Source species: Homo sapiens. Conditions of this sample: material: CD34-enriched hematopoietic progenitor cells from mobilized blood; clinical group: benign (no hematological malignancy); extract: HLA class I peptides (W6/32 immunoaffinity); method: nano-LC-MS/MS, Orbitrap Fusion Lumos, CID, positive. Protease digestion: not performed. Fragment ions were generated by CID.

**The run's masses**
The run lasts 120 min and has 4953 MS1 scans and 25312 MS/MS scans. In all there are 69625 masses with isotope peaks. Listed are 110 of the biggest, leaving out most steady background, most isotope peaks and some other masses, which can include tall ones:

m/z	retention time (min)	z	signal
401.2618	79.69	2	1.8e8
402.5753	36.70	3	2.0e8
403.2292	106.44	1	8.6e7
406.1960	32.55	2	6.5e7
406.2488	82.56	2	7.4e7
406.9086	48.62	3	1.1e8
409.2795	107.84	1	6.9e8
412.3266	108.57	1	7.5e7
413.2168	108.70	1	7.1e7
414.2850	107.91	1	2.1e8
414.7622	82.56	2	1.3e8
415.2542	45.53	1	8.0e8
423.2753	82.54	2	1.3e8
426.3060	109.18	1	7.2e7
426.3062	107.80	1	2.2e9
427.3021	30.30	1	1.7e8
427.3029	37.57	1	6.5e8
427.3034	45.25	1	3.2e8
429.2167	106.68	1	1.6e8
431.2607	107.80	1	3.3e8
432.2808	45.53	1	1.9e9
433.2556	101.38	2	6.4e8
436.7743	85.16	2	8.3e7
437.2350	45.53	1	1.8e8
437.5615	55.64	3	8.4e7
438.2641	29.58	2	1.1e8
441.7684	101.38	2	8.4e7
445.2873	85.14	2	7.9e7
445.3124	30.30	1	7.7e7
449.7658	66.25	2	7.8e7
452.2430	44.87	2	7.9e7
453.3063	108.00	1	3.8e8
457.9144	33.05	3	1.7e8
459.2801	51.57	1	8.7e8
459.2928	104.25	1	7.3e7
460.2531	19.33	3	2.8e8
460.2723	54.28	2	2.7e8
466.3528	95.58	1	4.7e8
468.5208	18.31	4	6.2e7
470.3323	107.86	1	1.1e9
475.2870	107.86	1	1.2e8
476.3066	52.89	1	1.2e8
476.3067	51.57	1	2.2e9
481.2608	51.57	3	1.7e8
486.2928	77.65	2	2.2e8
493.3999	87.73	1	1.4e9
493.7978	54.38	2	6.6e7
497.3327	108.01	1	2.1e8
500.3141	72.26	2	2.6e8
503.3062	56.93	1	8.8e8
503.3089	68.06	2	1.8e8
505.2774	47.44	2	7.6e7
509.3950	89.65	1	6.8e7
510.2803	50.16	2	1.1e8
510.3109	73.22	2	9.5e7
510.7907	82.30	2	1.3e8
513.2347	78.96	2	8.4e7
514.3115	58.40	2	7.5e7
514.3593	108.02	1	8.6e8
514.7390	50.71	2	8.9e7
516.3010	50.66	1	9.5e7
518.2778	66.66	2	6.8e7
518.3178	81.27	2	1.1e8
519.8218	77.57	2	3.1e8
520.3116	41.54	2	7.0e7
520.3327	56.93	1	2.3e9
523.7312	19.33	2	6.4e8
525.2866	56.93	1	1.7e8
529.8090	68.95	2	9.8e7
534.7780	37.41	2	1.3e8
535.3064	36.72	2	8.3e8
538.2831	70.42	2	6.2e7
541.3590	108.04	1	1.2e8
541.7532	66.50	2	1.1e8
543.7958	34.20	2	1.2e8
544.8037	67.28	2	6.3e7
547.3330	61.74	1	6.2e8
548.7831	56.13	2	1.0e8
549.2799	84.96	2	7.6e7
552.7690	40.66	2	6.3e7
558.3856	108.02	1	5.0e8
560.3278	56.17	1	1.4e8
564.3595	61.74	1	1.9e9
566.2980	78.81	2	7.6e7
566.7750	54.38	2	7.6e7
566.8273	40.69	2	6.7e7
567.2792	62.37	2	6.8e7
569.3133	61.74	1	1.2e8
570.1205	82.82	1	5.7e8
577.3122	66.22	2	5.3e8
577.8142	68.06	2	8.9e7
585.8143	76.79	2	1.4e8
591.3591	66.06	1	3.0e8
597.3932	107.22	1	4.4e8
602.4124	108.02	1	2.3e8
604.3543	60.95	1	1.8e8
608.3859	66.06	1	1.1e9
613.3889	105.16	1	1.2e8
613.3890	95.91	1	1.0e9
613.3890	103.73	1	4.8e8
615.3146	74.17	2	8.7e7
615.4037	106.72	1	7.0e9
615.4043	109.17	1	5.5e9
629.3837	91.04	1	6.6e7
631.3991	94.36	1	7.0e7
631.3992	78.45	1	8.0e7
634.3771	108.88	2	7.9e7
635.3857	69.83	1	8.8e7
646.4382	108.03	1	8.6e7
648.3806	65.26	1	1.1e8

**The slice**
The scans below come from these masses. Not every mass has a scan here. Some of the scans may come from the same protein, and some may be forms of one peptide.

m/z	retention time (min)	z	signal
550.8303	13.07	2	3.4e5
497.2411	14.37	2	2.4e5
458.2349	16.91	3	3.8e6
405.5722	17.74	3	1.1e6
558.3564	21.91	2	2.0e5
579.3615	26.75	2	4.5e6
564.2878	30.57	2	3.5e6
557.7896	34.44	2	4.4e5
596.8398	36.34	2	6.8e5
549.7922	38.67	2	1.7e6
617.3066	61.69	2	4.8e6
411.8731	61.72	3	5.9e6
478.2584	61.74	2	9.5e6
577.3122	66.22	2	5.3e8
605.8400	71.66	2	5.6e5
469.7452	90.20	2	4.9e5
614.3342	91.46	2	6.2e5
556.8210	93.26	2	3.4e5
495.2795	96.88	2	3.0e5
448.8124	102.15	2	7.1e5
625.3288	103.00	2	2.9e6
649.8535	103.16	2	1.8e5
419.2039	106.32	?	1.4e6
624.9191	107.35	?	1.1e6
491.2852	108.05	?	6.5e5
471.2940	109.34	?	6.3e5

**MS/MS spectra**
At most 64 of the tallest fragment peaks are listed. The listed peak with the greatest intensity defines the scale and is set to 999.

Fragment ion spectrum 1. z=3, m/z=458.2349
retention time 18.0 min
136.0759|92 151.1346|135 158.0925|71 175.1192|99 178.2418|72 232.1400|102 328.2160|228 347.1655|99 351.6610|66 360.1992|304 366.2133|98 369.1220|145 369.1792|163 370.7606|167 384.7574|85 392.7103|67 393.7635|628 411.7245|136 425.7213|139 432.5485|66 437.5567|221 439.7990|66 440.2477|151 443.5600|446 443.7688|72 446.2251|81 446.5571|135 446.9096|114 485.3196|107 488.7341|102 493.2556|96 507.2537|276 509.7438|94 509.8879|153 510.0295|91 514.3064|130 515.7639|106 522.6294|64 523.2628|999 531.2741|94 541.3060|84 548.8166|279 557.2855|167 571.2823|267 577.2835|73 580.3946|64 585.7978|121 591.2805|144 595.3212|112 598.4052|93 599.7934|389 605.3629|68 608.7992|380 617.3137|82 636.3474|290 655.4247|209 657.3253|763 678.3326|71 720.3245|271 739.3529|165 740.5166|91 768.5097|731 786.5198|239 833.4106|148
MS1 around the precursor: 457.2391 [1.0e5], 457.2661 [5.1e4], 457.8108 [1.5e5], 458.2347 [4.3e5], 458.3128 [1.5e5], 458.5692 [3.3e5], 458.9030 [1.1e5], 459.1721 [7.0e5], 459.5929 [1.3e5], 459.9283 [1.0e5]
Fragment annotation: [(175.1192, "y(1)"), (232.1400, "y(2)"), (360.1992, "y(3)"), (523.2628, "y(4)"), (636.3474, "y(5)"), (739.3529, "y(6)"), (608.7992, "y(10)++"), (369.1792, "b(6)++"), (425.7213, "b(7)++"), (507.2537, "b(8)++"), (571.2823, "b(9)++"), (599.7934, "b(10)++"), (158.0925, "y(1)-NH3"), (617.3137, "b(5)-NH3"), (720.3245, "b(6)-NH3"), (833.4106, "b(7)-NH3"), (591.2805, "b(10)-NH3++"), (136.0759, "imm Y")]
Best candidate: RRYGTCIYQGR
P(correct): 0.99
Protein: Neutrophil defensin 3 (DEFA3, P59666) (or a close relative)

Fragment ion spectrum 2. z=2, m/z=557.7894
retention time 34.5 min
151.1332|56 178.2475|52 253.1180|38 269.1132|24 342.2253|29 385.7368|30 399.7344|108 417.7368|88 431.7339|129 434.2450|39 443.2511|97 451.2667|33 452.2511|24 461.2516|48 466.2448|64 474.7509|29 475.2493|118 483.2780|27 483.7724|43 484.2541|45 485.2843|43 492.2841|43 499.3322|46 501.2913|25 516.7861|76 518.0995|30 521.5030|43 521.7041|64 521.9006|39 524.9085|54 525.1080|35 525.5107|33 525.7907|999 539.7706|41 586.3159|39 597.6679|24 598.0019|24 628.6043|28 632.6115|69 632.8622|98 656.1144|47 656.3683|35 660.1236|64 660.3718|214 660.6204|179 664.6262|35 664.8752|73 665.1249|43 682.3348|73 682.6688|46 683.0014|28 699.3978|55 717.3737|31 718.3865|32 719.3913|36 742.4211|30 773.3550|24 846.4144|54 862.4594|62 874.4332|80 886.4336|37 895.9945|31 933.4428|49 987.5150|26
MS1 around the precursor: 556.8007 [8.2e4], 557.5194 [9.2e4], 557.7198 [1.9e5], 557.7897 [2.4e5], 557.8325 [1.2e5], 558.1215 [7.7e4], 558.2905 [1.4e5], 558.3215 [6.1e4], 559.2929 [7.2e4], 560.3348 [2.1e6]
Fragment annotation: [(253.1180, "y(2)"), (773.3550, "y(6)"), (342.2253, "b(3)"), (586.3159, "b(5)"), (699.3978, "b(6)"), (862.4594, "b(7)"), (431.7339, "b(7)++"), (475.2493, "b(8)++"), (466.2448, "b(8)-H2O++"), (525.7907, "precursor-CH4SO++")]
Best candidate: GRKPM[Oxidation]LYSF
P(correct): 0.90
Protein: Carnitine O-palmitoyltransferase 1, liver isoform (CPT1A, P50416)

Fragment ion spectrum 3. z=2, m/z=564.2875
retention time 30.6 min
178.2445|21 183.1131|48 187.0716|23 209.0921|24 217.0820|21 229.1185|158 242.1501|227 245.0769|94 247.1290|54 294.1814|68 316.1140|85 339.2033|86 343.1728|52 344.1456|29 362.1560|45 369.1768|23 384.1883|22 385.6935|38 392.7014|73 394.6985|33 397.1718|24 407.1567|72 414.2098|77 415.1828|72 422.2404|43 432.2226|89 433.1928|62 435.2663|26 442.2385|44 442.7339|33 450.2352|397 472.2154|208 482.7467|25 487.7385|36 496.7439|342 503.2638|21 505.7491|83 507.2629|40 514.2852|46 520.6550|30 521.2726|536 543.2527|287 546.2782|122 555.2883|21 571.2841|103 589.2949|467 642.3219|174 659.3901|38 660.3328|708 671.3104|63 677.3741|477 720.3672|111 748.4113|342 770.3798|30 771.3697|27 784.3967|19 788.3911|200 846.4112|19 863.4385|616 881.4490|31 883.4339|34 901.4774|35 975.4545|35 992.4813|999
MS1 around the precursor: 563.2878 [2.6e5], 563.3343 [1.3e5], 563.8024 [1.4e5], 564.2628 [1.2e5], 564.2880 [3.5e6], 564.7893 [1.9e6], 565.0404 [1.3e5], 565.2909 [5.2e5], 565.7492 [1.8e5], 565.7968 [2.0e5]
Fragment annotation: [(247.1290, "y(2)"), (362.1560, "y(3)"), (433.1928, "y(4)"), (589.2949, "y(5)"), (660.3328, "y(6)"), (788.3911, "y(7)"), (394.6985, "y(7)++"), (901.4774, "y(8)"), (881.4490, "b(8)"), (505.7491, "b(9)++"), (229.1185, "y(2)-H2O"), (344.1456, "y(3)-H2O"), (415.1828, "y(4)-H2O"), (571.2841, "y(5)-H2O"), (642.3219, "y(6)-H2O"), (770.3798, "y(7)-H2O"), (771.3697, "y(7)-NH3"), (385.6935, "y(7)-H2O++"), (442.2385, "y(8)-H2O++"), (209.0921, "b(2)-H2O"), (450.2352, "b(4)-H2O"), (521.2726, "b(5)-H2O"), (677.3741, "b(6)-H2O"), (748.4113, "b(7)-H2O"), (863.4385, "b(8)-H2O"), (432.2226, "b(8)-H2O++"), (992.4813, "b(9)-H2O"), (496.7439, "b(9)-H2O++"), (555.2883, "precursor-H2O++"), (187.0716, "internal AD"), (217.0820, "internal DE-CO"), (242.1501, "internal LQ"), (245.0769, "internal DE"), (316.1140, "internal ADE"), (339.2033, "internal PLQ"), (343.1728, "internal RAD"), (414.2098, "internal ARAD"), (472.2154, "internal RADE")]
Best candidate: EPLQARADEV
P(correct): 0.99
Protein: Neutrophil defensin 3 (DEFA3, P59666) (or a close relative)

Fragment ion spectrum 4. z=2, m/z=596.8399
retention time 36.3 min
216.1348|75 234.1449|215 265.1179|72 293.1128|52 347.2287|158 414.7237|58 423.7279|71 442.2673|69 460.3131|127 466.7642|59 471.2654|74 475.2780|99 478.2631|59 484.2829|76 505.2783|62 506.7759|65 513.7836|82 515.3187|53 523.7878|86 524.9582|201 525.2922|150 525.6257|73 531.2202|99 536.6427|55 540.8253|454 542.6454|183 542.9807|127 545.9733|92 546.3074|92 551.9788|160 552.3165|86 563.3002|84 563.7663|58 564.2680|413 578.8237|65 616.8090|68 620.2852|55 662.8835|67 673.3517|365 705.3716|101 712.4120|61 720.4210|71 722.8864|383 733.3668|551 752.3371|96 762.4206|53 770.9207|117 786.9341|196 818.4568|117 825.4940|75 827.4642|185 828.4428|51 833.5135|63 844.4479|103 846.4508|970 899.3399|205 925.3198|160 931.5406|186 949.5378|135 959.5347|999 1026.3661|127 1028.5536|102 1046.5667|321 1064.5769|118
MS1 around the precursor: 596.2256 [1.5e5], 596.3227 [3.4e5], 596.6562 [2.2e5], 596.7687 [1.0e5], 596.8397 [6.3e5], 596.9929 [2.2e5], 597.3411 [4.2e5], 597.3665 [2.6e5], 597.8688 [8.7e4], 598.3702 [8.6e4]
Fragment annotation: [(234.1449, "y(2)"), (347.2287, "y(3)"), (460.3131, "y(4)"), (949.5378, "y(9)"), (475.2780, "y(9)++"), (620.2852, "b(6)"), (733.3668, "b(7)"), (846.4508, "b(8)"), (423.7279, "b(8)++"), (959.5347, "b(9)"), (1046.5667, "b(10)"), (523.7878, "b(10)++"), (216.1348, "y(2)-H2O"), (466.7642, "y(9)-NH3++"), (828.4428, "b(8)-H2O"), (414.7237, "b(8)-H2O++"), (471.2654, "b(9)-H2O++"), (1028.5536, "b(10)-H2O"), (705.3716, "a(7)"), (818.4568, "a(8)"), (931.5406, "a(9)")]
Best candidate: SRMSASILLSK
P(correct): 0.99
Protein: Protein unc-45 homolog A (UNC45A, Q9H3U1)

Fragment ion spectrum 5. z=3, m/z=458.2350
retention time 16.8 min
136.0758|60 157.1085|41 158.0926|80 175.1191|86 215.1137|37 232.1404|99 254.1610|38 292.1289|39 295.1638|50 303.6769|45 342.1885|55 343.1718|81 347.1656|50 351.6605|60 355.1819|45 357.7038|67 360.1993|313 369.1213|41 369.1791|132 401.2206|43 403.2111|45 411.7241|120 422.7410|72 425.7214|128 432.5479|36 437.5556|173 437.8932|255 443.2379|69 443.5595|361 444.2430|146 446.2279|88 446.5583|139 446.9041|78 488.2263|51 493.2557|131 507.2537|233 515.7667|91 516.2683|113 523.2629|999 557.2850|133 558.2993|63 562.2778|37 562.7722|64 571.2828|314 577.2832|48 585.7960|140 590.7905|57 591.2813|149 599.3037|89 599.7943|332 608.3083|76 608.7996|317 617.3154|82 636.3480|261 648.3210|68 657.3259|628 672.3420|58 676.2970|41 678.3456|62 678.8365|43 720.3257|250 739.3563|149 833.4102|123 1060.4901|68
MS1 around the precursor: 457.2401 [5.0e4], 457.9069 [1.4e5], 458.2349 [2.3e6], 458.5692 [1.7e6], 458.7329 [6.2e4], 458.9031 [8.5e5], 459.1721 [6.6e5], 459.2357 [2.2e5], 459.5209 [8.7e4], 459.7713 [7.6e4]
The same precursor as scan 1. The peaks in common include that scan's b(10)++, y(1), y(2), y(3), y(4), y(5), y(6) and y(10)++.
Fragment annotation: [(175.1191, "y(1)"), (232.1404, "y(2)"), (360.1993, "y(3)"), (523.2629, "y(4)"), (636.3480, "y(5)"), (739.3563, "y(6)"), (1060.4901, "y(9)"), (608.7996, "y(10)++"), (157.1085, "b(2)++"), (369.1791, "b(6)++"), (425.7214, "b(7)++"), (507.2537, "b(8)++"), (571.2828, "b(9)++"), (599.7943, "b(10)++"), (158.0926, "y(1)-NH3"), (215.1137, "y(2)-NH3"), (342.1885, "y(3)-H2O"), (343.1718, "y(3)-NH3"), (516.2683, "b(4)-NH3"), (617.3154, "b(5)-NH3"), (720.3257, "b(6)-NH3"), (833.4102, "b(7)-NH3"), (562.2778, "b(9)-H2O++"), (562.7722, "b(9)-NH3++"), (590.7905, "b(10)-H2O++"), (591.2813, "b(10)-NH3++"), (292.1289, "internal YQ"), (136.0758, "imm Y")]
Best candidate: RRYGTCIYQGR
P(correct): 0.99
Protein: Neutrophil defensin 3 (DEFA3, P59666) (or a close relative)

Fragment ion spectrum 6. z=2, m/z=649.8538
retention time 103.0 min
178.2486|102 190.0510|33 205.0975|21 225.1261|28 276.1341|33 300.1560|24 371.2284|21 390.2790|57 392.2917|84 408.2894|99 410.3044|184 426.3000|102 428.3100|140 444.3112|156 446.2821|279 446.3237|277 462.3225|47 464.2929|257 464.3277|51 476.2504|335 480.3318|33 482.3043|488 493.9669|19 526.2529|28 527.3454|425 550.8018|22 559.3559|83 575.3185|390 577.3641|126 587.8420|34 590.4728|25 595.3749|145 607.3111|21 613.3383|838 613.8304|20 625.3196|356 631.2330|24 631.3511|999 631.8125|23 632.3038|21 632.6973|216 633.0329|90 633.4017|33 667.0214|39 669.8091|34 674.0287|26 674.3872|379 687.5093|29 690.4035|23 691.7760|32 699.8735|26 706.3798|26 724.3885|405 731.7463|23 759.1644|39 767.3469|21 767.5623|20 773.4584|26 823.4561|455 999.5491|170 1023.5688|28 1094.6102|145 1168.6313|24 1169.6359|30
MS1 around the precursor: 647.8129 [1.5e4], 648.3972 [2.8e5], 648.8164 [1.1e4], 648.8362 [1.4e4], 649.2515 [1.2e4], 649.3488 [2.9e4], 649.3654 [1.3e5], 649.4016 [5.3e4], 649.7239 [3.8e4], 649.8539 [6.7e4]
Fragment annotation: [(205.0975, "y(1)"), (276.1341, "y(2)"), (476.2504, "y(4)"), (575.3185, "y(5)"), (674.3872, "y(6)"), (773.4584, "y(7)"), (999.5491, "y(9)"), (300.1560, "b(3)"), (526.2529, "b(5)"), (625.3196, "b(6)"), (724.3885, "b(7)"), (823.4561, "b(8)"), (1023.5688, "b(10)"), (1094.6102, "b(11)"), (607.3111, "b(6)-H2O"), (706.3798, "b(7)-H2O"), (371.2284, "internal VSLA")]
Best candidate: ADIPEVVVSLAW
P(correct): 0.99
Protein: Neutrophil defensin 3 (DEFA3, P59666) (or a close relative)

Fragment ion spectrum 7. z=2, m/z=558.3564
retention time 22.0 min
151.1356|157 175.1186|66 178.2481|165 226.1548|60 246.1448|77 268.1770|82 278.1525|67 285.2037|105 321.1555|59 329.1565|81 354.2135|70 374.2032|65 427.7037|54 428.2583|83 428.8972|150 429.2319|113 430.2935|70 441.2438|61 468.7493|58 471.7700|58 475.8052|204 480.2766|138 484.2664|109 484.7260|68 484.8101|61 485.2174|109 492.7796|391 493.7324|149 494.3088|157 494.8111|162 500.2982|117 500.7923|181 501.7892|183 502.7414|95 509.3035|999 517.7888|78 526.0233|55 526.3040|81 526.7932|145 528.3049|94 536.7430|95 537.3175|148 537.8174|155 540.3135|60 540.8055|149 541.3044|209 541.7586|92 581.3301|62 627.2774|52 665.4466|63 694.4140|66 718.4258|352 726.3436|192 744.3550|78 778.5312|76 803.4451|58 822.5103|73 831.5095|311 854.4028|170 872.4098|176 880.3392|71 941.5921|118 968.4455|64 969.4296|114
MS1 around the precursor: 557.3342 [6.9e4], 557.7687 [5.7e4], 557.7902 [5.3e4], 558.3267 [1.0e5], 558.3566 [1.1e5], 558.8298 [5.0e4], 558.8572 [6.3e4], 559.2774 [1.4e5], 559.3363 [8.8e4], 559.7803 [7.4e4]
Fragment annotation: [(175.1186, "y(1)"), (718.4258, "y(6)"), (831.5095, "y(7)"), (494.3088, "y(8)++"), (285.2037, "b(2)"), (665.4466, "b(6)"), (778.5312, "b(7)"), (941.5921, "b(8)"), (321.1555, "y(2)-NH3"), (268.1770, "b(2)-NH3"), (494.8111, "y(8)++ iso1")]
Best candidate: KRIPAVIYR
P(correct): 0.99
Protein: Phosphatidylinositol-3,5-bisphosphate 3-phosphatase MTMR3 (MTMR3, Q13615)

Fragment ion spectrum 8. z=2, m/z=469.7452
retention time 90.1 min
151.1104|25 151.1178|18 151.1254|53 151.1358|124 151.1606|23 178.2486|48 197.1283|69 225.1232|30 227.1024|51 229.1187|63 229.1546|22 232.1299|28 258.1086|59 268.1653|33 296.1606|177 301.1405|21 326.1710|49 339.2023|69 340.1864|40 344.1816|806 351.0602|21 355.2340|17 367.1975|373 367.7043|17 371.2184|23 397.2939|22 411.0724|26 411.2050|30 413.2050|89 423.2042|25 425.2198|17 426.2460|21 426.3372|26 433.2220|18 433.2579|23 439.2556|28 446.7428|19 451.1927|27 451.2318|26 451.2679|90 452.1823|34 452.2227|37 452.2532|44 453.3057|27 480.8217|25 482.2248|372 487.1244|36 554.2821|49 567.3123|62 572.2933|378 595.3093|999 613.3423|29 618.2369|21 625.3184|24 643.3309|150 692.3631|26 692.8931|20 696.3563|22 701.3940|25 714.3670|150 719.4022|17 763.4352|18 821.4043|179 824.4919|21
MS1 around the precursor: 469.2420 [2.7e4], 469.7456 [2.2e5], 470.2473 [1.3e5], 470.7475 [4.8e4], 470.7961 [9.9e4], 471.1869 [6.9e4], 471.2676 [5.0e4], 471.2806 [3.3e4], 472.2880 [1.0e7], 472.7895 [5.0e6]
Fragment annotation: [(344.1816, "y(3)"), (572.2933, "y(5)"), (643.3309, "y(6)"), (714.3670, "y(7)"), (225.1232, "b(2)"), (296.1606, "b(3)"), (367.1975, "b(4)"), (482.2248, "b(5)"), (595.3093, "b(6)"), (692.3631, "b(7)"), (821.4043, "b(8)"), (229.1187, "y(2)-H2O"), (326.1710, "y(3)-H2O"), (439.2556, "y(4)-H2O"), (554.2821, "y(5)-H2O"), (625.3184, "y(6)-H2O"), (696.3563, "y(7)-H2O"), (197.1283, "a(2)"), (268.1653, "a(3)"), (339.2023, "a(4)"), (567.3123, "a(6)"), (227.1024, "internal PE"), (258.1086, "internal AAD"), (340.1864, "internal IPE")]
Best candidate: [Gln->pyro-Glu]-QIAADIPEV
P(correct): 0.99
Protein: Neutrophil defensin 3 (DEFA3, P59666) (or a close relative)

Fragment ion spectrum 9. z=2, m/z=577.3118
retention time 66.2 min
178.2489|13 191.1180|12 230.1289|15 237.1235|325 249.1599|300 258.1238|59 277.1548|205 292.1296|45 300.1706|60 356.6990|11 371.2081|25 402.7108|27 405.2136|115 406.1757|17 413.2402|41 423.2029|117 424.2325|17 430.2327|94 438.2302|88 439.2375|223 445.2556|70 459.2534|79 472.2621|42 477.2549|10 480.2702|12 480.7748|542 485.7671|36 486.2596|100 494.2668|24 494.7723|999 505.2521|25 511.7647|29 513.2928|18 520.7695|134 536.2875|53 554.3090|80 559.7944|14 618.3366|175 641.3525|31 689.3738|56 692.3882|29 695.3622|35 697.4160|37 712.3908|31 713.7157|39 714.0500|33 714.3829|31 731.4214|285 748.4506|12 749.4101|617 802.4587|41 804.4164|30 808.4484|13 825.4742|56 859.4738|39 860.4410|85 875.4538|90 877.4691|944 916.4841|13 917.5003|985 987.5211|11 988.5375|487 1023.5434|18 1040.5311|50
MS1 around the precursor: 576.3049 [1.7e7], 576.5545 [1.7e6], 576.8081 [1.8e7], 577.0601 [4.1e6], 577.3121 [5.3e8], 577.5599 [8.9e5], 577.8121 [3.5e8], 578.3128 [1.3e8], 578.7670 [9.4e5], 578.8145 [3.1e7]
Fragment annotation: [(237.1235, "y(2)"), (423.2029, "y(3)"), (536.2875, "y(4)"), (692.3882, "y(5)"), (749.4101, "y(6)"), (877.4691, "y(7)"), (439.2375, "y(7)++"), (1040.5311, "y(8)"), (520.7695, "y(8)++"), (277.1548, "b(2)"), (405.2136, "b(3)"), (618.3366, "b(5)"), (731.4214, "b(6)"), (917.5003, "b(7)"), (459.2534, "b(7)++"), (988.5375, "b(8)"), (494.7723, "b(8)++"), (860.4410, "y(7)-NH3"), (485.7671, "b(8)-H2O++"), (486.2596, "b(8)-NH3++"), (249.1599, "a(2)"), (230.1289, "internal WA-CO"), (258.1238, "internal WA"), (292.1296, "internal YQ"), (300.1706, "internal LW"), (371.2081, "internal LWA"), (505.2521, "internal YQGR"), (513.2928, "internal GRLW")]
Best candidate: IYQGRLWAF
P(correct): 0.99
Protein: Neutrophil defensin 3 (DEFA3, P59666) (or a close relative)

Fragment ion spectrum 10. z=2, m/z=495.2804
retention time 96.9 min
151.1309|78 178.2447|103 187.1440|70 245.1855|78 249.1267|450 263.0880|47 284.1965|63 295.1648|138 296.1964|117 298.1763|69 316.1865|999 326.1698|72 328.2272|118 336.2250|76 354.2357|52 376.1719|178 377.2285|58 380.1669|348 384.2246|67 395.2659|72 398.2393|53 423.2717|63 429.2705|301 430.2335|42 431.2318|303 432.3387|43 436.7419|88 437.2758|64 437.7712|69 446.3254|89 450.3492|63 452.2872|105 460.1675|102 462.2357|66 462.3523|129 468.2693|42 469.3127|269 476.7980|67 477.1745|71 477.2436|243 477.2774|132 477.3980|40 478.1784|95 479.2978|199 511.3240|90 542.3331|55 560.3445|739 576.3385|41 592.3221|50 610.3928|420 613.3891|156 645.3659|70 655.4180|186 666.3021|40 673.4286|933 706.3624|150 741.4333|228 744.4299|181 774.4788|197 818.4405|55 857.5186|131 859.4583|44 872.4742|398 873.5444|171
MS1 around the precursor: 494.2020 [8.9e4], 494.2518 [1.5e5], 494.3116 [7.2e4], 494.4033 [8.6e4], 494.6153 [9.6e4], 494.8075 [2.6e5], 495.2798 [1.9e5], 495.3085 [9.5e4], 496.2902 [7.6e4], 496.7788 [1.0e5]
Fragment annotation: [(249.1267, "y(2)"), (380.1669, "y(3)"), (592.3221, "y(5)"), (706.3624, "y(7)"), (284.1965, "b(3)"), (398.2393, "b(5)"), (610.3928, "b(7)"), (741.4333, "b(8)"), (872.4742, "b(9)"), (479.2978, "b(6)-H2O"), (376.1719, "internal IMM")]
Best candidate: GLLGGVIMMV
P(correct): 0.99
Protein: Zinc transporter SLC39A7 (SLC39A7, Q92504)
Probably mixed in: ILSVFIPSL, charge 2, m/z 494.81; its peaks: y(3) 316.1865, y(4) 429.2705, b(5) 560.3445, y(5) 576.3385, b(6) 673.4286, b(8) 857.5186

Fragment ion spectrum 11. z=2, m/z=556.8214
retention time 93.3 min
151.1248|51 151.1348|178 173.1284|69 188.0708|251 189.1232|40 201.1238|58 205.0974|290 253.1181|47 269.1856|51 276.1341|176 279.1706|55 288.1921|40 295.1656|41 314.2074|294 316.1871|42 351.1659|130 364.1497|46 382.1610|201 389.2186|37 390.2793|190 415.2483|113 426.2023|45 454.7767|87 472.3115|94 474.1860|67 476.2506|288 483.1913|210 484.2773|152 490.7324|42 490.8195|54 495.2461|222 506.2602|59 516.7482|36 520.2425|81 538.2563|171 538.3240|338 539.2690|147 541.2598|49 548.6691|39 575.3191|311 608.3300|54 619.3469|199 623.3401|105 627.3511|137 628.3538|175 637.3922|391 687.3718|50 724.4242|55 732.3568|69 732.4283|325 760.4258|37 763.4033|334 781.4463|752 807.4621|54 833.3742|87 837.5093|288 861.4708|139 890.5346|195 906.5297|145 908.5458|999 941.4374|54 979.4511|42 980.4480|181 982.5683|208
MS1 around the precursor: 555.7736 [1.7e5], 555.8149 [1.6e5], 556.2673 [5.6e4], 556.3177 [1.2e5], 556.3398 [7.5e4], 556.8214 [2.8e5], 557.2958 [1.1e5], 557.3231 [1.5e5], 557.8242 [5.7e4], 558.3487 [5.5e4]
Relative to scan 6, this peptide measures about 186.06 Da lighter. Shared peaks include scan 6's y(1), y(2), y(4) and y(5). Shifted by that mass: scan 6's b(7) to 538.3240 (b(5) here), b(8) to 637.3922 (b(6) here), b(10) to 837.5093 (b(8) here), b(11) to 908.5458 (b(9) here).
Fragment annotation: [(205.0974, "y(1)"), (276.1341, "y(2)"), (389.2186, "y(3)"), (476.2506, "y(4)"), (575.3191, "y(5)"), (538.3240, "b(5)"), (637.3922, "b(6)"), (724.4242, "b(7)"), (837.5093, "b(8)"), (908.5458, "b(9)"), (890.5346, "b(9)-H2O")]
Best candidate: IPEVVVSLAW
P(correct): 0.99
Protein: Neutrophil defensin 3 (DEFA3, P59666) (or a close relative)
Probably mixed in: TYIQILESF, charge 2, m/z 557.30; its peaks: y(2) 253.1181, y(3) 382.1610, y(4) 495.2461, b(4) 506.2602, y(5) 608.3300, b(5) 619.3469, b(6) 732.4283, b(7) 861.4708

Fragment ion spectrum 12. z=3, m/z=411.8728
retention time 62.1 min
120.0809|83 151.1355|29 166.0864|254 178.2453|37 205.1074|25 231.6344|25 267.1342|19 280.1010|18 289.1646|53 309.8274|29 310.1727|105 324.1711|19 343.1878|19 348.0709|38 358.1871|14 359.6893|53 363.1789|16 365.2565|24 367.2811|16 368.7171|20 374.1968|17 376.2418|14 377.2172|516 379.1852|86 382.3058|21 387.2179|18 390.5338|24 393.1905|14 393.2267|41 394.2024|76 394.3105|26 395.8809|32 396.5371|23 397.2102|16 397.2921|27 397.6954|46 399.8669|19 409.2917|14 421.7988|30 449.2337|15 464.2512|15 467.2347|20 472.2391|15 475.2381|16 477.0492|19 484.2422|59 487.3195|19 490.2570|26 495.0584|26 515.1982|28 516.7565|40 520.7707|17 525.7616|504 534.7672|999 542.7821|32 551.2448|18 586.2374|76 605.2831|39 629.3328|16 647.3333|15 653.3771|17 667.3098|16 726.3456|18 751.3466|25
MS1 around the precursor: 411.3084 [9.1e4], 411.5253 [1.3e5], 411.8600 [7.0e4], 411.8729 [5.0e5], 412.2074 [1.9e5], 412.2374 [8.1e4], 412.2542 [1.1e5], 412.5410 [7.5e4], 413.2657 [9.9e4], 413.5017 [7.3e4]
Fragment annotation: [(166.0864, "y(1)"), (267.1342, "y(2)"), (629.3328, "y(5)"), (343.1878, "b(2)"), (490.2570, "b(3)"), (605.2831, "b(4)"), (484.2422, "b(7)++"), (534.7672, "b(8)++"), (726.3456, "y(6)-H2O"), (358.1871, "b(5)-H2O++"), (475.2381, "b(7)-H2O++"), (525.7616, "b(8)-H2O++"), (464.2512, "internal KSFT"), (120.0809, "imm F")]
Best candidate: RWFDKSFTF
P(correct): 0.99
Protein: Carnitine O-palmitoyltransferase 1, liver isoform (CPT1A, P50416)

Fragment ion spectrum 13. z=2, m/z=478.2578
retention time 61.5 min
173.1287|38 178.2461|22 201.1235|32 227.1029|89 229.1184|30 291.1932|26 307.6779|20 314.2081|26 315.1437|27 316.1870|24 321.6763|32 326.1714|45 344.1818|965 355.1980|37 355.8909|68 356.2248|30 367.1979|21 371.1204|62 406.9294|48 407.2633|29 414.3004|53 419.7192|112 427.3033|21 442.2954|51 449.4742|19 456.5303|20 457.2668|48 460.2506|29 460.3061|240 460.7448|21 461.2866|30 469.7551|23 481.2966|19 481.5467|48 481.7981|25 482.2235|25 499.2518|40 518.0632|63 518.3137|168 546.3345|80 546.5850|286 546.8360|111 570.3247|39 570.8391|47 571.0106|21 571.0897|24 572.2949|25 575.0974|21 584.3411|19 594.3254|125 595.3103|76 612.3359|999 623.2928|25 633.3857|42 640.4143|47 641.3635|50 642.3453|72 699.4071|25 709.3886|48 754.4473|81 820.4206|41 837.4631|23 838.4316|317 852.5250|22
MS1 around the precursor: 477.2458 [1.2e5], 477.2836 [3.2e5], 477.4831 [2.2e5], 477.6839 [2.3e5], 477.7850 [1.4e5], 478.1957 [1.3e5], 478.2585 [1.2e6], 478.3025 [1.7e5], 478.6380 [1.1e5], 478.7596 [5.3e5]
Relative to scan 8, this peptide measures about 17.03 Da heavier. Shared peaks include that scan's y(3) and y(5). Shifted by that mass: that scan's b(5) to 499.2518, b(6) to 612.3359, b(7) to 709.3886, b(8) to 838.4316.
Fragment annotation: [(344.1818, "y(3)"), (457.2668, "y(4)"), (572.2949, "y(5)"), (499.2518, "b(5)"), (612.3359, "b(6)"), (709.3886, "b(7)"), (838.4316, "b(8)"), (229.1184, "y(2)-H2O"), (326.1714, "y(3)-H2O"), (367.1979, "b(4)-NH3"), (482.2235, "b(5)-NH3"), (594.3254, "b(6)-H2O"), (595.3103, "b(6)-NH3"), (820.4206, "b(8)-H2O"), (584.3411, "a(6)"), (227.1029, "internal PE")]
Best candidate: QIAADIPEV
P(correct): 0.99
Protein: Neutrophil defensin 3 (DEFA3, P59666) (or a close relative)

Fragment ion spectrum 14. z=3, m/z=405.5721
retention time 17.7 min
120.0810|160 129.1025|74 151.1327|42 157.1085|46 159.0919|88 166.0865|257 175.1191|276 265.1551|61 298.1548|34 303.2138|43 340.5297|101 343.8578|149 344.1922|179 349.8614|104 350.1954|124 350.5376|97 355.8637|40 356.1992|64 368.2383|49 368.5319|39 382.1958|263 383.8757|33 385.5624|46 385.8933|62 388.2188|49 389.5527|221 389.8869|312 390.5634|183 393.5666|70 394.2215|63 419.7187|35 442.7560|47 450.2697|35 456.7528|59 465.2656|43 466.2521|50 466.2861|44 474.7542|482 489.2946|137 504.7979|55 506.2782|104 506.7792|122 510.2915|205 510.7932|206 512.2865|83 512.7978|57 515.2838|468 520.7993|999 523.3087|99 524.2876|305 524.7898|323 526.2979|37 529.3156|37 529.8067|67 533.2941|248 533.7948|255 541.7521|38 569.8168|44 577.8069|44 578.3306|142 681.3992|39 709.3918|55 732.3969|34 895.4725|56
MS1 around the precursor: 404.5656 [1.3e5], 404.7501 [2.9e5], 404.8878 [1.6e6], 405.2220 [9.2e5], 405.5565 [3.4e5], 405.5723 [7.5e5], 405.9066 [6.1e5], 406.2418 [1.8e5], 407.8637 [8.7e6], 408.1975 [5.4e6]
Fragment annotation: [(175.1191, "y(1)"), (303.2138, "y(2)"), (489.2946, "y(3)"), (732.3969, "y(5)"), (529.8067, "y(8)++"), (157.1085, "b(2)++"), (456.7528, "b(7)++"), (520.7993, "b(8)++"), (466.2861, "b(4)-NH3"), (523.3087, "b(5)-NH3"), (709.3918, "b(6)-NH3"), (895.4725, "b(7)-NH3"), (512.2865, "b(8)-NH3++"), (159.0919, "imm W")]
Best candidate: RRAVGWWKR
P(correct): 0.99
Protein: ADP-ribosylation factor-like protein 6-interacting protein 1 (ARL6IP1, Q15041)

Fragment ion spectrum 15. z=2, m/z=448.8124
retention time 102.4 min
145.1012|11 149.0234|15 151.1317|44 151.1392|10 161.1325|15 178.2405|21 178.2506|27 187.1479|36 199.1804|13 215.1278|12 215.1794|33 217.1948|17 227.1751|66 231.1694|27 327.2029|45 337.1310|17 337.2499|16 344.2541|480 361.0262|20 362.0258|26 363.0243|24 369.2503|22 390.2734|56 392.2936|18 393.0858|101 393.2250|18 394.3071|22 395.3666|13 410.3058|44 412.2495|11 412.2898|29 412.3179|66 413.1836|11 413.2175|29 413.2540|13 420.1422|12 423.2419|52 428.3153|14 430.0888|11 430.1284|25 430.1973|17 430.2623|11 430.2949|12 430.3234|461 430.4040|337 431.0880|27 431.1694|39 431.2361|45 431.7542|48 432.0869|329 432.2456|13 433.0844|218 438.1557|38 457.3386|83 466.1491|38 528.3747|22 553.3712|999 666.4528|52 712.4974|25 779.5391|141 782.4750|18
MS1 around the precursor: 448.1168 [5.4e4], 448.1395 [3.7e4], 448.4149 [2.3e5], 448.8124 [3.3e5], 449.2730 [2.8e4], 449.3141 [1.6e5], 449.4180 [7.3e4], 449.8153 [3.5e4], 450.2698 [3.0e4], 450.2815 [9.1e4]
Fragment annotation: [(231.1694, "y(2)"), (344.2541, "y(3)"), (457.3386, "y(4)"), (528.3747, "y(5)"), (712.4974, "y(7)"), (369.2503, "b(4)"), (553.3712, "b(6)"), (666.4528, "b(7)"), (779.5391, "b(8)"), (199.1804, "internal IL-CO"), (227.1751, "internal IL")]
Best candidate: AILAAILLV
P(correct): 0.95
Protein: Neutrophil defensin 3 (DEFA3, P59666) (or a close relative)

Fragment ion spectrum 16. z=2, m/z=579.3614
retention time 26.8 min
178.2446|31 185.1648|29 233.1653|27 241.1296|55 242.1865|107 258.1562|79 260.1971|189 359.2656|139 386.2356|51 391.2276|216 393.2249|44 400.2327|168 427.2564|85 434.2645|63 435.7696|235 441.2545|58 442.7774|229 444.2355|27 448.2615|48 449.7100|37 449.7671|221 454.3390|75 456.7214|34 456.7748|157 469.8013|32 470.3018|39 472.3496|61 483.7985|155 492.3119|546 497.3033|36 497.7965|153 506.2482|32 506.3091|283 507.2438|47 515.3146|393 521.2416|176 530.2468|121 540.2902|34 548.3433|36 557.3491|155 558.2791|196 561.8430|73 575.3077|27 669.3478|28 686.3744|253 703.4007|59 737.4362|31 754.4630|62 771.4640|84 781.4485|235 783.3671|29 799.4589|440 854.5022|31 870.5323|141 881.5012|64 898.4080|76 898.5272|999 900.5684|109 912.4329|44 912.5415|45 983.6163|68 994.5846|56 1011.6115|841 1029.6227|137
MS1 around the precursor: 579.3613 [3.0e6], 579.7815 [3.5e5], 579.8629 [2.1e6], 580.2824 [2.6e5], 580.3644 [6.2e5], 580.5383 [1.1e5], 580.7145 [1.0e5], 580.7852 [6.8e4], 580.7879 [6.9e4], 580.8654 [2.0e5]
Fragment annotation: [(260.1971, "y(2)"), (359.2656, "y(3)"), (472.3496, "y(4)"), (900.5684, "y(7)"), (258.1562, "b(2)"), (444.2355, "b(3)"), (558.2791, "b(4)"), (686.3744, "b(5)"), (799.4589, "b(6)"), (400.2327, "b(6)++"), (898.5272, "b(7)"), (449.7671, "b(7)++"), (1011.6115, "b(8)"), (506.3091, "b(8)++"), (242.1865, "y(2)-H2O"), (454.3390, "y(4)-H2O"), (241.1296, "b(2)-NH3"), (669.3478, "b(5)-NH3"), (781.4485, "b(6)-H2O"), (391.2276, "b(6)-H2O++"), (881.5012, "b(7)-NH3"), (441.2545, "b(7)-NH3++"), (994.5846, "b(8)-NH3"), (497.3033, "b(8)-H2O++"), (497.7965, "b(8)-NH3++"), (771.4640, "a(6)"), (870.5323, "a(7)"), (983.6163, "a(8)")]
Best candidate: TRWNKIVLK
P(correct): 0.99
Protein: Ubiquitin-like protein 5 (UBL5, Q9BZL1)

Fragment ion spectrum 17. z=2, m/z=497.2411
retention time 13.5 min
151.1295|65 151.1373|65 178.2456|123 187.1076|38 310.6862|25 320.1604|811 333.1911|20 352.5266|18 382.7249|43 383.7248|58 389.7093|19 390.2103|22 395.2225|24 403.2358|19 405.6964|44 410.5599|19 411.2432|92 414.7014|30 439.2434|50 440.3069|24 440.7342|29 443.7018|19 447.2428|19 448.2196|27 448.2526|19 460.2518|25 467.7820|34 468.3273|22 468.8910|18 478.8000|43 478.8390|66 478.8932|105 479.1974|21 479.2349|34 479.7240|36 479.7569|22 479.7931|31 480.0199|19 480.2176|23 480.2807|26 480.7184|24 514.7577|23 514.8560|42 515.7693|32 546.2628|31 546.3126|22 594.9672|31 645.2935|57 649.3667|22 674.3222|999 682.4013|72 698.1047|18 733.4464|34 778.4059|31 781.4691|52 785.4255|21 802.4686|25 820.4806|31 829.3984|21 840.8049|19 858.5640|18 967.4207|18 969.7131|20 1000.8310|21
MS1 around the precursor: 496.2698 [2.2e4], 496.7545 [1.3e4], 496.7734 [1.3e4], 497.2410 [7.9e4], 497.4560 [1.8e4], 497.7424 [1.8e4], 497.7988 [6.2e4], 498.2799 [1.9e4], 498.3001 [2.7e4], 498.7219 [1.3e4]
Fragment annotation: no assignments
Best candidate: no reliable match

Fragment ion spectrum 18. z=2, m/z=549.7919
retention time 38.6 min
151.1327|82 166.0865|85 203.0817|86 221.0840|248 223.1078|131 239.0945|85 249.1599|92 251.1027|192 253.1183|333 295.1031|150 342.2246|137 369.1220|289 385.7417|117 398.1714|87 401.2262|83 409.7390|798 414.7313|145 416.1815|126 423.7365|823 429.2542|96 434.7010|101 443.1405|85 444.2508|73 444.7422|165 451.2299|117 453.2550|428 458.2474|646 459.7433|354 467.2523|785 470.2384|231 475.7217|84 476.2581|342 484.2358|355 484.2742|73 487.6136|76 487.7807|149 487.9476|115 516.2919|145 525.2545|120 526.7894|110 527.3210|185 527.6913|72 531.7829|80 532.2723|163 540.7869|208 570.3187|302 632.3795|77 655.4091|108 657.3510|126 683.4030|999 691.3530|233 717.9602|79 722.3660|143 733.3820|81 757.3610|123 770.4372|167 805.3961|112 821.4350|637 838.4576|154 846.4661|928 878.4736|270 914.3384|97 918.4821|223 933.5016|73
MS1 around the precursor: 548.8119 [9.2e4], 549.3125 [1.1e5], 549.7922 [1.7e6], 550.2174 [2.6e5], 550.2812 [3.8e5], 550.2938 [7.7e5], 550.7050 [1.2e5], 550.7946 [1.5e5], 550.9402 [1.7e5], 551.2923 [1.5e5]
Against scan 2, the neutral mass is about 15.99 Da lighter. Shared peaks include scan 2's b(3) and y(2). Shifted by that mass, divided by the ion's charge: that scan's b(5) to 570.3187, b(6) to 683.4030, b(7) to 846.4661, b(7)++ to 423.7365, b(8)++ to 467.2523.
Fragment annotation: [(166.0865, "y(1)"), (253.1183, "y(2)"), (416.1815, "y(3)"), (757.3610, "y(6)"), (342.2246, "b(3)"), (570.3187, "b(5)"), (683.4030, "b(6)"), (846.4661, "b(7)"), (423.7365, "b(7)++"), (933.5016, "b(8)"), (467.2523, "b(8)++"), (398.1714, "y(3)-H2O"), (414.7313, "b(7)-H2O++"), (458.2474, "b(8)-H2O++"), (655.4091, "a(6)"), (540.7869, "precursor-H2O++"), (223.1078, "internal YS-CO"), (251.1027, "internal YS")]
Best candidate: GRKPMLYSF
P(correct): 0.99
Protein: Carnitine O-palmitoyltransferase 1, liver isoform (CPT1A, P50416)

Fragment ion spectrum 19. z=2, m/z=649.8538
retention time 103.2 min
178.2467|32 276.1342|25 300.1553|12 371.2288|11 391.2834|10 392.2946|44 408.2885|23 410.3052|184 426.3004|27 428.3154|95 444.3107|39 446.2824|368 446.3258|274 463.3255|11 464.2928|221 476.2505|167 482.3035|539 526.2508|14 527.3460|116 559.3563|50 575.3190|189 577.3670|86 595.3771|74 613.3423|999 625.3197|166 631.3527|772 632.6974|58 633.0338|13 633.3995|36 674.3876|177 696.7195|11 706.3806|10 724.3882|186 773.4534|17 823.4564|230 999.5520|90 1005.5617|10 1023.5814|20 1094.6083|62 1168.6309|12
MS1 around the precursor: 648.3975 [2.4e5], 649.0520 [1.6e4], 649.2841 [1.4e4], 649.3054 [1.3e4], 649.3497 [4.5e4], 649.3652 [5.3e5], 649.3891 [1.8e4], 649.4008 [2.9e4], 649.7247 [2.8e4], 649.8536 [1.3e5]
Same precursor as scan 6 and at about the same time. The peaks in common include that scan's b(10), b(11), y(2), y(4), y(5), y(6), y(7) and y(9).
Fragment annotation: [(276.1342, "y(2)"), (476.2505, "y(4)"), (575.3190, "y(5)"), (674.3876, "y(6)"), (773.4534, "y(7)"), (999.5520, "y(9)"), (300.1553, "b(3)"), (526.2508, "b(5)"), (625.3197, "b(6)"), (724.3882, "b(7)"), (823.4564, "b(8)"), (1023.5814, "b(10)"), (1094.6083, "b(11)"), (706.3806, "b(7)-H2O"), (1005.5617, "b(10)-H2O"), (371.2288, "internal VSLA")]
Best candidate: ADIPEVVVSLAW
P(correct): 0.99
Protein: Neutrophil defensin 3 (DEFA3, P59666) (or a close relative)

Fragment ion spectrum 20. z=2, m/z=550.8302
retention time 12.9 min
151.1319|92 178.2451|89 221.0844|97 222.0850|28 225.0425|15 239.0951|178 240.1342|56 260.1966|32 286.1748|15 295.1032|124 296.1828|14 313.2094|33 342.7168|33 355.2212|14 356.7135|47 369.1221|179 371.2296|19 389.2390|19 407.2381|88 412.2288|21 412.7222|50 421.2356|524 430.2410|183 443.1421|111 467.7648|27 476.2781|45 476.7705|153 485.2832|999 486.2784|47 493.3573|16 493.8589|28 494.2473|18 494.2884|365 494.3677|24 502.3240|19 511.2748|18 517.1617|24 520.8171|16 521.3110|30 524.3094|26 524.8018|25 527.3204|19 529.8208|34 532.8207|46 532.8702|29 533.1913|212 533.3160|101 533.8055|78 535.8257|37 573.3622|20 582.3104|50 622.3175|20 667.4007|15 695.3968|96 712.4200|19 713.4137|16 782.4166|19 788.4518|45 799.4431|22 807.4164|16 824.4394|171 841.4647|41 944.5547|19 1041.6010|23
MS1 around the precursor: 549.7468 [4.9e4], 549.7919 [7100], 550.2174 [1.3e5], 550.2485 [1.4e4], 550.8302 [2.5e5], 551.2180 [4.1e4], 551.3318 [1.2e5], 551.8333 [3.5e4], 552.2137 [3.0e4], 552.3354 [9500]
Fragment annotation: [(260.1966, "y(2)"), (389.2390, "y(3)"), (502.3240, "y(4)"), (573.3622, "y(5)"), (788.4518, "y(7)"), (944.5547, "y(8)"), (313.2094, "b(2)"), (712.4200, "b(6)"), (356.7135, "b(6)++"), (841.4647, "b(7)"), (421.2356, "b(7)++"), (485.2832, "b(8)++"), (371.2296, "y(3)-H2O"), (296.1828, "b(2)-NH3"), (511.2748, "b(4)-NH3"), (582.3104, "b(5)-NH3"), (695.3968, "b(6)-NH3"), (824.4394, "b(7)-NH3"), (412.2288, "b(7)-H2O++"), (412.7222, "b(7)-NH3++"), (476.2781, "b(8)-H2O++"), (476.7705, "b(8)-NH3++")]
Best candidate: RRSQALEKL
P(correct): 0.99
Protein: Protein unc-45 homolog A (UNC45A, Q9H3U1)

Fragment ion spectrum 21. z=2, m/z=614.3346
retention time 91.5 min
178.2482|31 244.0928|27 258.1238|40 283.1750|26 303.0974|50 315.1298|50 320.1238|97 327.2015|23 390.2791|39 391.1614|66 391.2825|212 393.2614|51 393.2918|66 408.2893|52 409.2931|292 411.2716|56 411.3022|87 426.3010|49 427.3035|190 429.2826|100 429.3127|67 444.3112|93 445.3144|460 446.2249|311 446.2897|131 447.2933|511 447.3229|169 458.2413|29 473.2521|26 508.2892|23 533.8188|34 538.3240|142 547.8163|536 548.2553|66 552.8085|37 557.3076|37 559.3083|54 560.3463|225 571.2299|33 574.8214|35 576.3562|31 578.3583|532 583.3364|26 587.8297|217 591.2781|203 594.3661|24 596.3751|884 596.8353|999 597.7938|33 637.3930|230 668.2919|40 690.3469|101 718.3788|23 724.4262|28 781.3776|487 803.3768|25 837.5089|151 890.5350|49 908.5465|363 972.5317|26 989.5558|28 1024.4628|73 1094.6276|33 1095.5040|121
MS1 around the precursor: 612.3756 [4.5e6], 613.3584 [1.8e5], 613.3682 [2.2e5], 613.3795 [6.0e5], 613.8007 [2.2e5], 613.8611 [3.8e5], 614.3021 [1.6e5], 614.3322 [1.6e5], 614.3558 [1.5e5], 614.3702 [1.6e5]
Compared with scan 11, the neutral mass is about 115.03 Da heavier. Recurring here: scan 11's b(5), b(6), b(7), b(8) and b(9). Shifted by that mass: that scan's y(1) to 320.1238 (y(2) here), y(2) to 391.1614 (y(3) here), y(4) to 591.2781 (y(5) here), y(5) to 690.3469 (y(6) here).
Fragment annotation: [(320.1238, "y(2)"), (391.1614, "y(3)"), (591.2781, "y(5)"), (690.3469, "y(6)"), (538.3240, "b(5)"), (637.3930, "b(6)"), (724.4262, "b(7)"), (837.5089, "b(8)"), (908.5465, "b(9)"), (1094.6276, "b(10)"), (890.5350, "b(9)-H2O")]
Best candidate: IPEVVVSLAWD
P(correct): 0.99
Protein: Neutrophil defensin 3 (DEFA3, P59666) (or a close relative)
Probably mixed in: YLFDEIDQAL, charge 2, m/z 613.80; its peaks: y(4) 446.2249, y(5) 559.3083, b(5) 668.2919, b(6) 781.3776, y(7) 803.3768, b(8) 1024.4628, b(9) 1095.5040

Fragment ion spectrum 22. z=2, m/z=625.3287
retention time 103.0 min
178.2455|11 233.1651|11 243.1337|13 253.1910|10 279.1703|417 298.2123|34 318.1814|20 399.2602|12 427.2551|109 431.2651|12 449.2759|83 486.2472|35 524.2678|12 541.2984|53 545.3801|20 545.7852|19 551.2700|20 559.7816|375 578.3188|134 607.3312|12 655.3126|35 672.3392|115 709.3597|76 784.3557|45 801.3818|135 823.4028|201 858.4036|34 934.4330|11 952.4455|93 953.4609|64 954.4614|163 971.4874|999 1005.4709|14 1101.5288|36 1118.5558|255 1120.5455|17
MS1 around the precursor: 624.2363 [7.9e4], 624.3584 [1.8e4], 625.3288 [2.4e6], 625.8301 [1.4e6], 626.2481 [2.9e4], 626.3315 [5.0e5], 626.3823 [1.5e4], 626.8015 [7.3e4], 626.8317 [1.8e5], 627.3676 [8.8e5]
Fragment annotation: [(279.1703, "y(2)"), (449.2759, "y(4)"), (578.3188, "y(5)"), (709.3597, "y(6)"), (823.4028, "y(7)"), (952.4455, "y(8)"), (298.2123, "b(3)"), (427.2551, "b(4)"), (541.2984, "b(5)"), (672.3392, "b(6)"), (801.3818, "b(7)"), (858.4036, "b(8)"), (971.4874, "b(9)"), (1118.5558, "b(10)"), (431.2651, "y(4)-H2O"), (934.4330, "y(8)-H2O"), (524.2678, "b(5)-NH3"), (655.3126, "b(6)-NH3"), (784.3557, "b(7)-NH3"), (954.4614, "b(9)-NH3"), (1101.5288, "b(10)-NH3"), (399.2602, "a(4)"), (243.1337, "internal LE"), (318.1814, "internal GLF")]
Best candidate: ALLENMEGLFL
P(correct): 0.99
Protein: Coatomer subunit zeta-1 (COPZ1, P61923)

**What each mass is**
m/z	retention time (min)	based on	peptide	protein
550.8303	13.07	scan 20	RRSQALEKL	UNC45A
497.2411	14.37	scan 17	unassigned	-
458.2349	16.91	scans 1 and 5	RRYGTCIYQGR	DEFA3 (or a close relative)
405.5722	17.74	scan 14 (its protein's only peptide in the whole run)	RRAVGWWKR	ARL6IP1 (rests on one peptide)
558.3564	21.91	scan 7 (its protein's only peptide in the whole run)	KRIPAVIYR	MTMR3 (rests on one peptide)
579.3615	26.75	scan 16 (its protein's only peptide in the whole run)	TRWNKIVLK	UBL5 (rests on one peptide)
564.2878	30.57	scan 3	EPLQARADEV	DEFA3 (or a close relative)
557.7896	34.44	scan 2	GRKPM[Oxidation]LYSF	CPT1A
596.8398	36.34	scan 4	SRMSASILLSK	UNC45A
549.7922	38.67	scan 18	GRKPMLYSF	CPT1A
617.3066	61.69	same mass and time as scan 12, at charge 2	RWFDKSFTF	CPT1A
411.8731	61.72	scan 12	RWFDKSFTF	CPT1A
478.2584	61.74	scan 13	QIAADIPEV	DEFA3 (or a close relative)
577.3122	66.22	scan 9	IYQGRLWAF	DEFA3 (or a close relative)
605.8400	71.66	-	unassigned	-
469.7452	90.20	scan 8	[Gln->pyro-Glu]-QIAADIPEV	DEFA3 (or a close relative)
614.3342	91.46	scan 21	IPEVVVSLAWD	DEFA3 (or a close relative)
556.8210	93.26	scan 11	IPEVVVSLAW	DEFA3 (or a close relative)
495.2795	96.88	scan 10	GLLGGVIMMV	SLC39A7
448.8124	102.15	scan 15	AILAAILLV	DEFA3 (or a close relative)
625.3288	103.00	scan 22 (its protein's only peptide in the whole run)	ALLENMEGLFL	COPZ1 (rests on one peptide)
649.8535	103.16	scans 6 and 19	ADIPEVVVSLAW	DEFA3 (or a close relative)
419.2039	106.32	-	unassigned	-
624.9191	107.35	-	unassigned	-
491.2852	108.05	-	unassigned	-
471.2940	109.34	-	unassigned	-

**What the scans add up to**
- Scans 1, 3, 5, 6, 8, 9, 11, 13, 15, 19 and 21: 8 peptides of Neutrophil defensin 3 (DEFA3, P59666). These scans cover residues 5-13, 20-29, 35-50 and 78-92 of its 94 residues. Each could also come from a close relative.
- Scans 2, 12 and 18: 2 peptides of Carnitine O-palmitoyltransferase 1, liver isoform (CPT1A, P50416). These scans cover residues 159-167 and 451-459 of its 773 residues.
- Scans 4 and 20: 2 peptides of Protein unc-45 homolog A (UNC45A, Q9H3U1). These scans cover residues 97-105 and 367-377 of its 944 residues.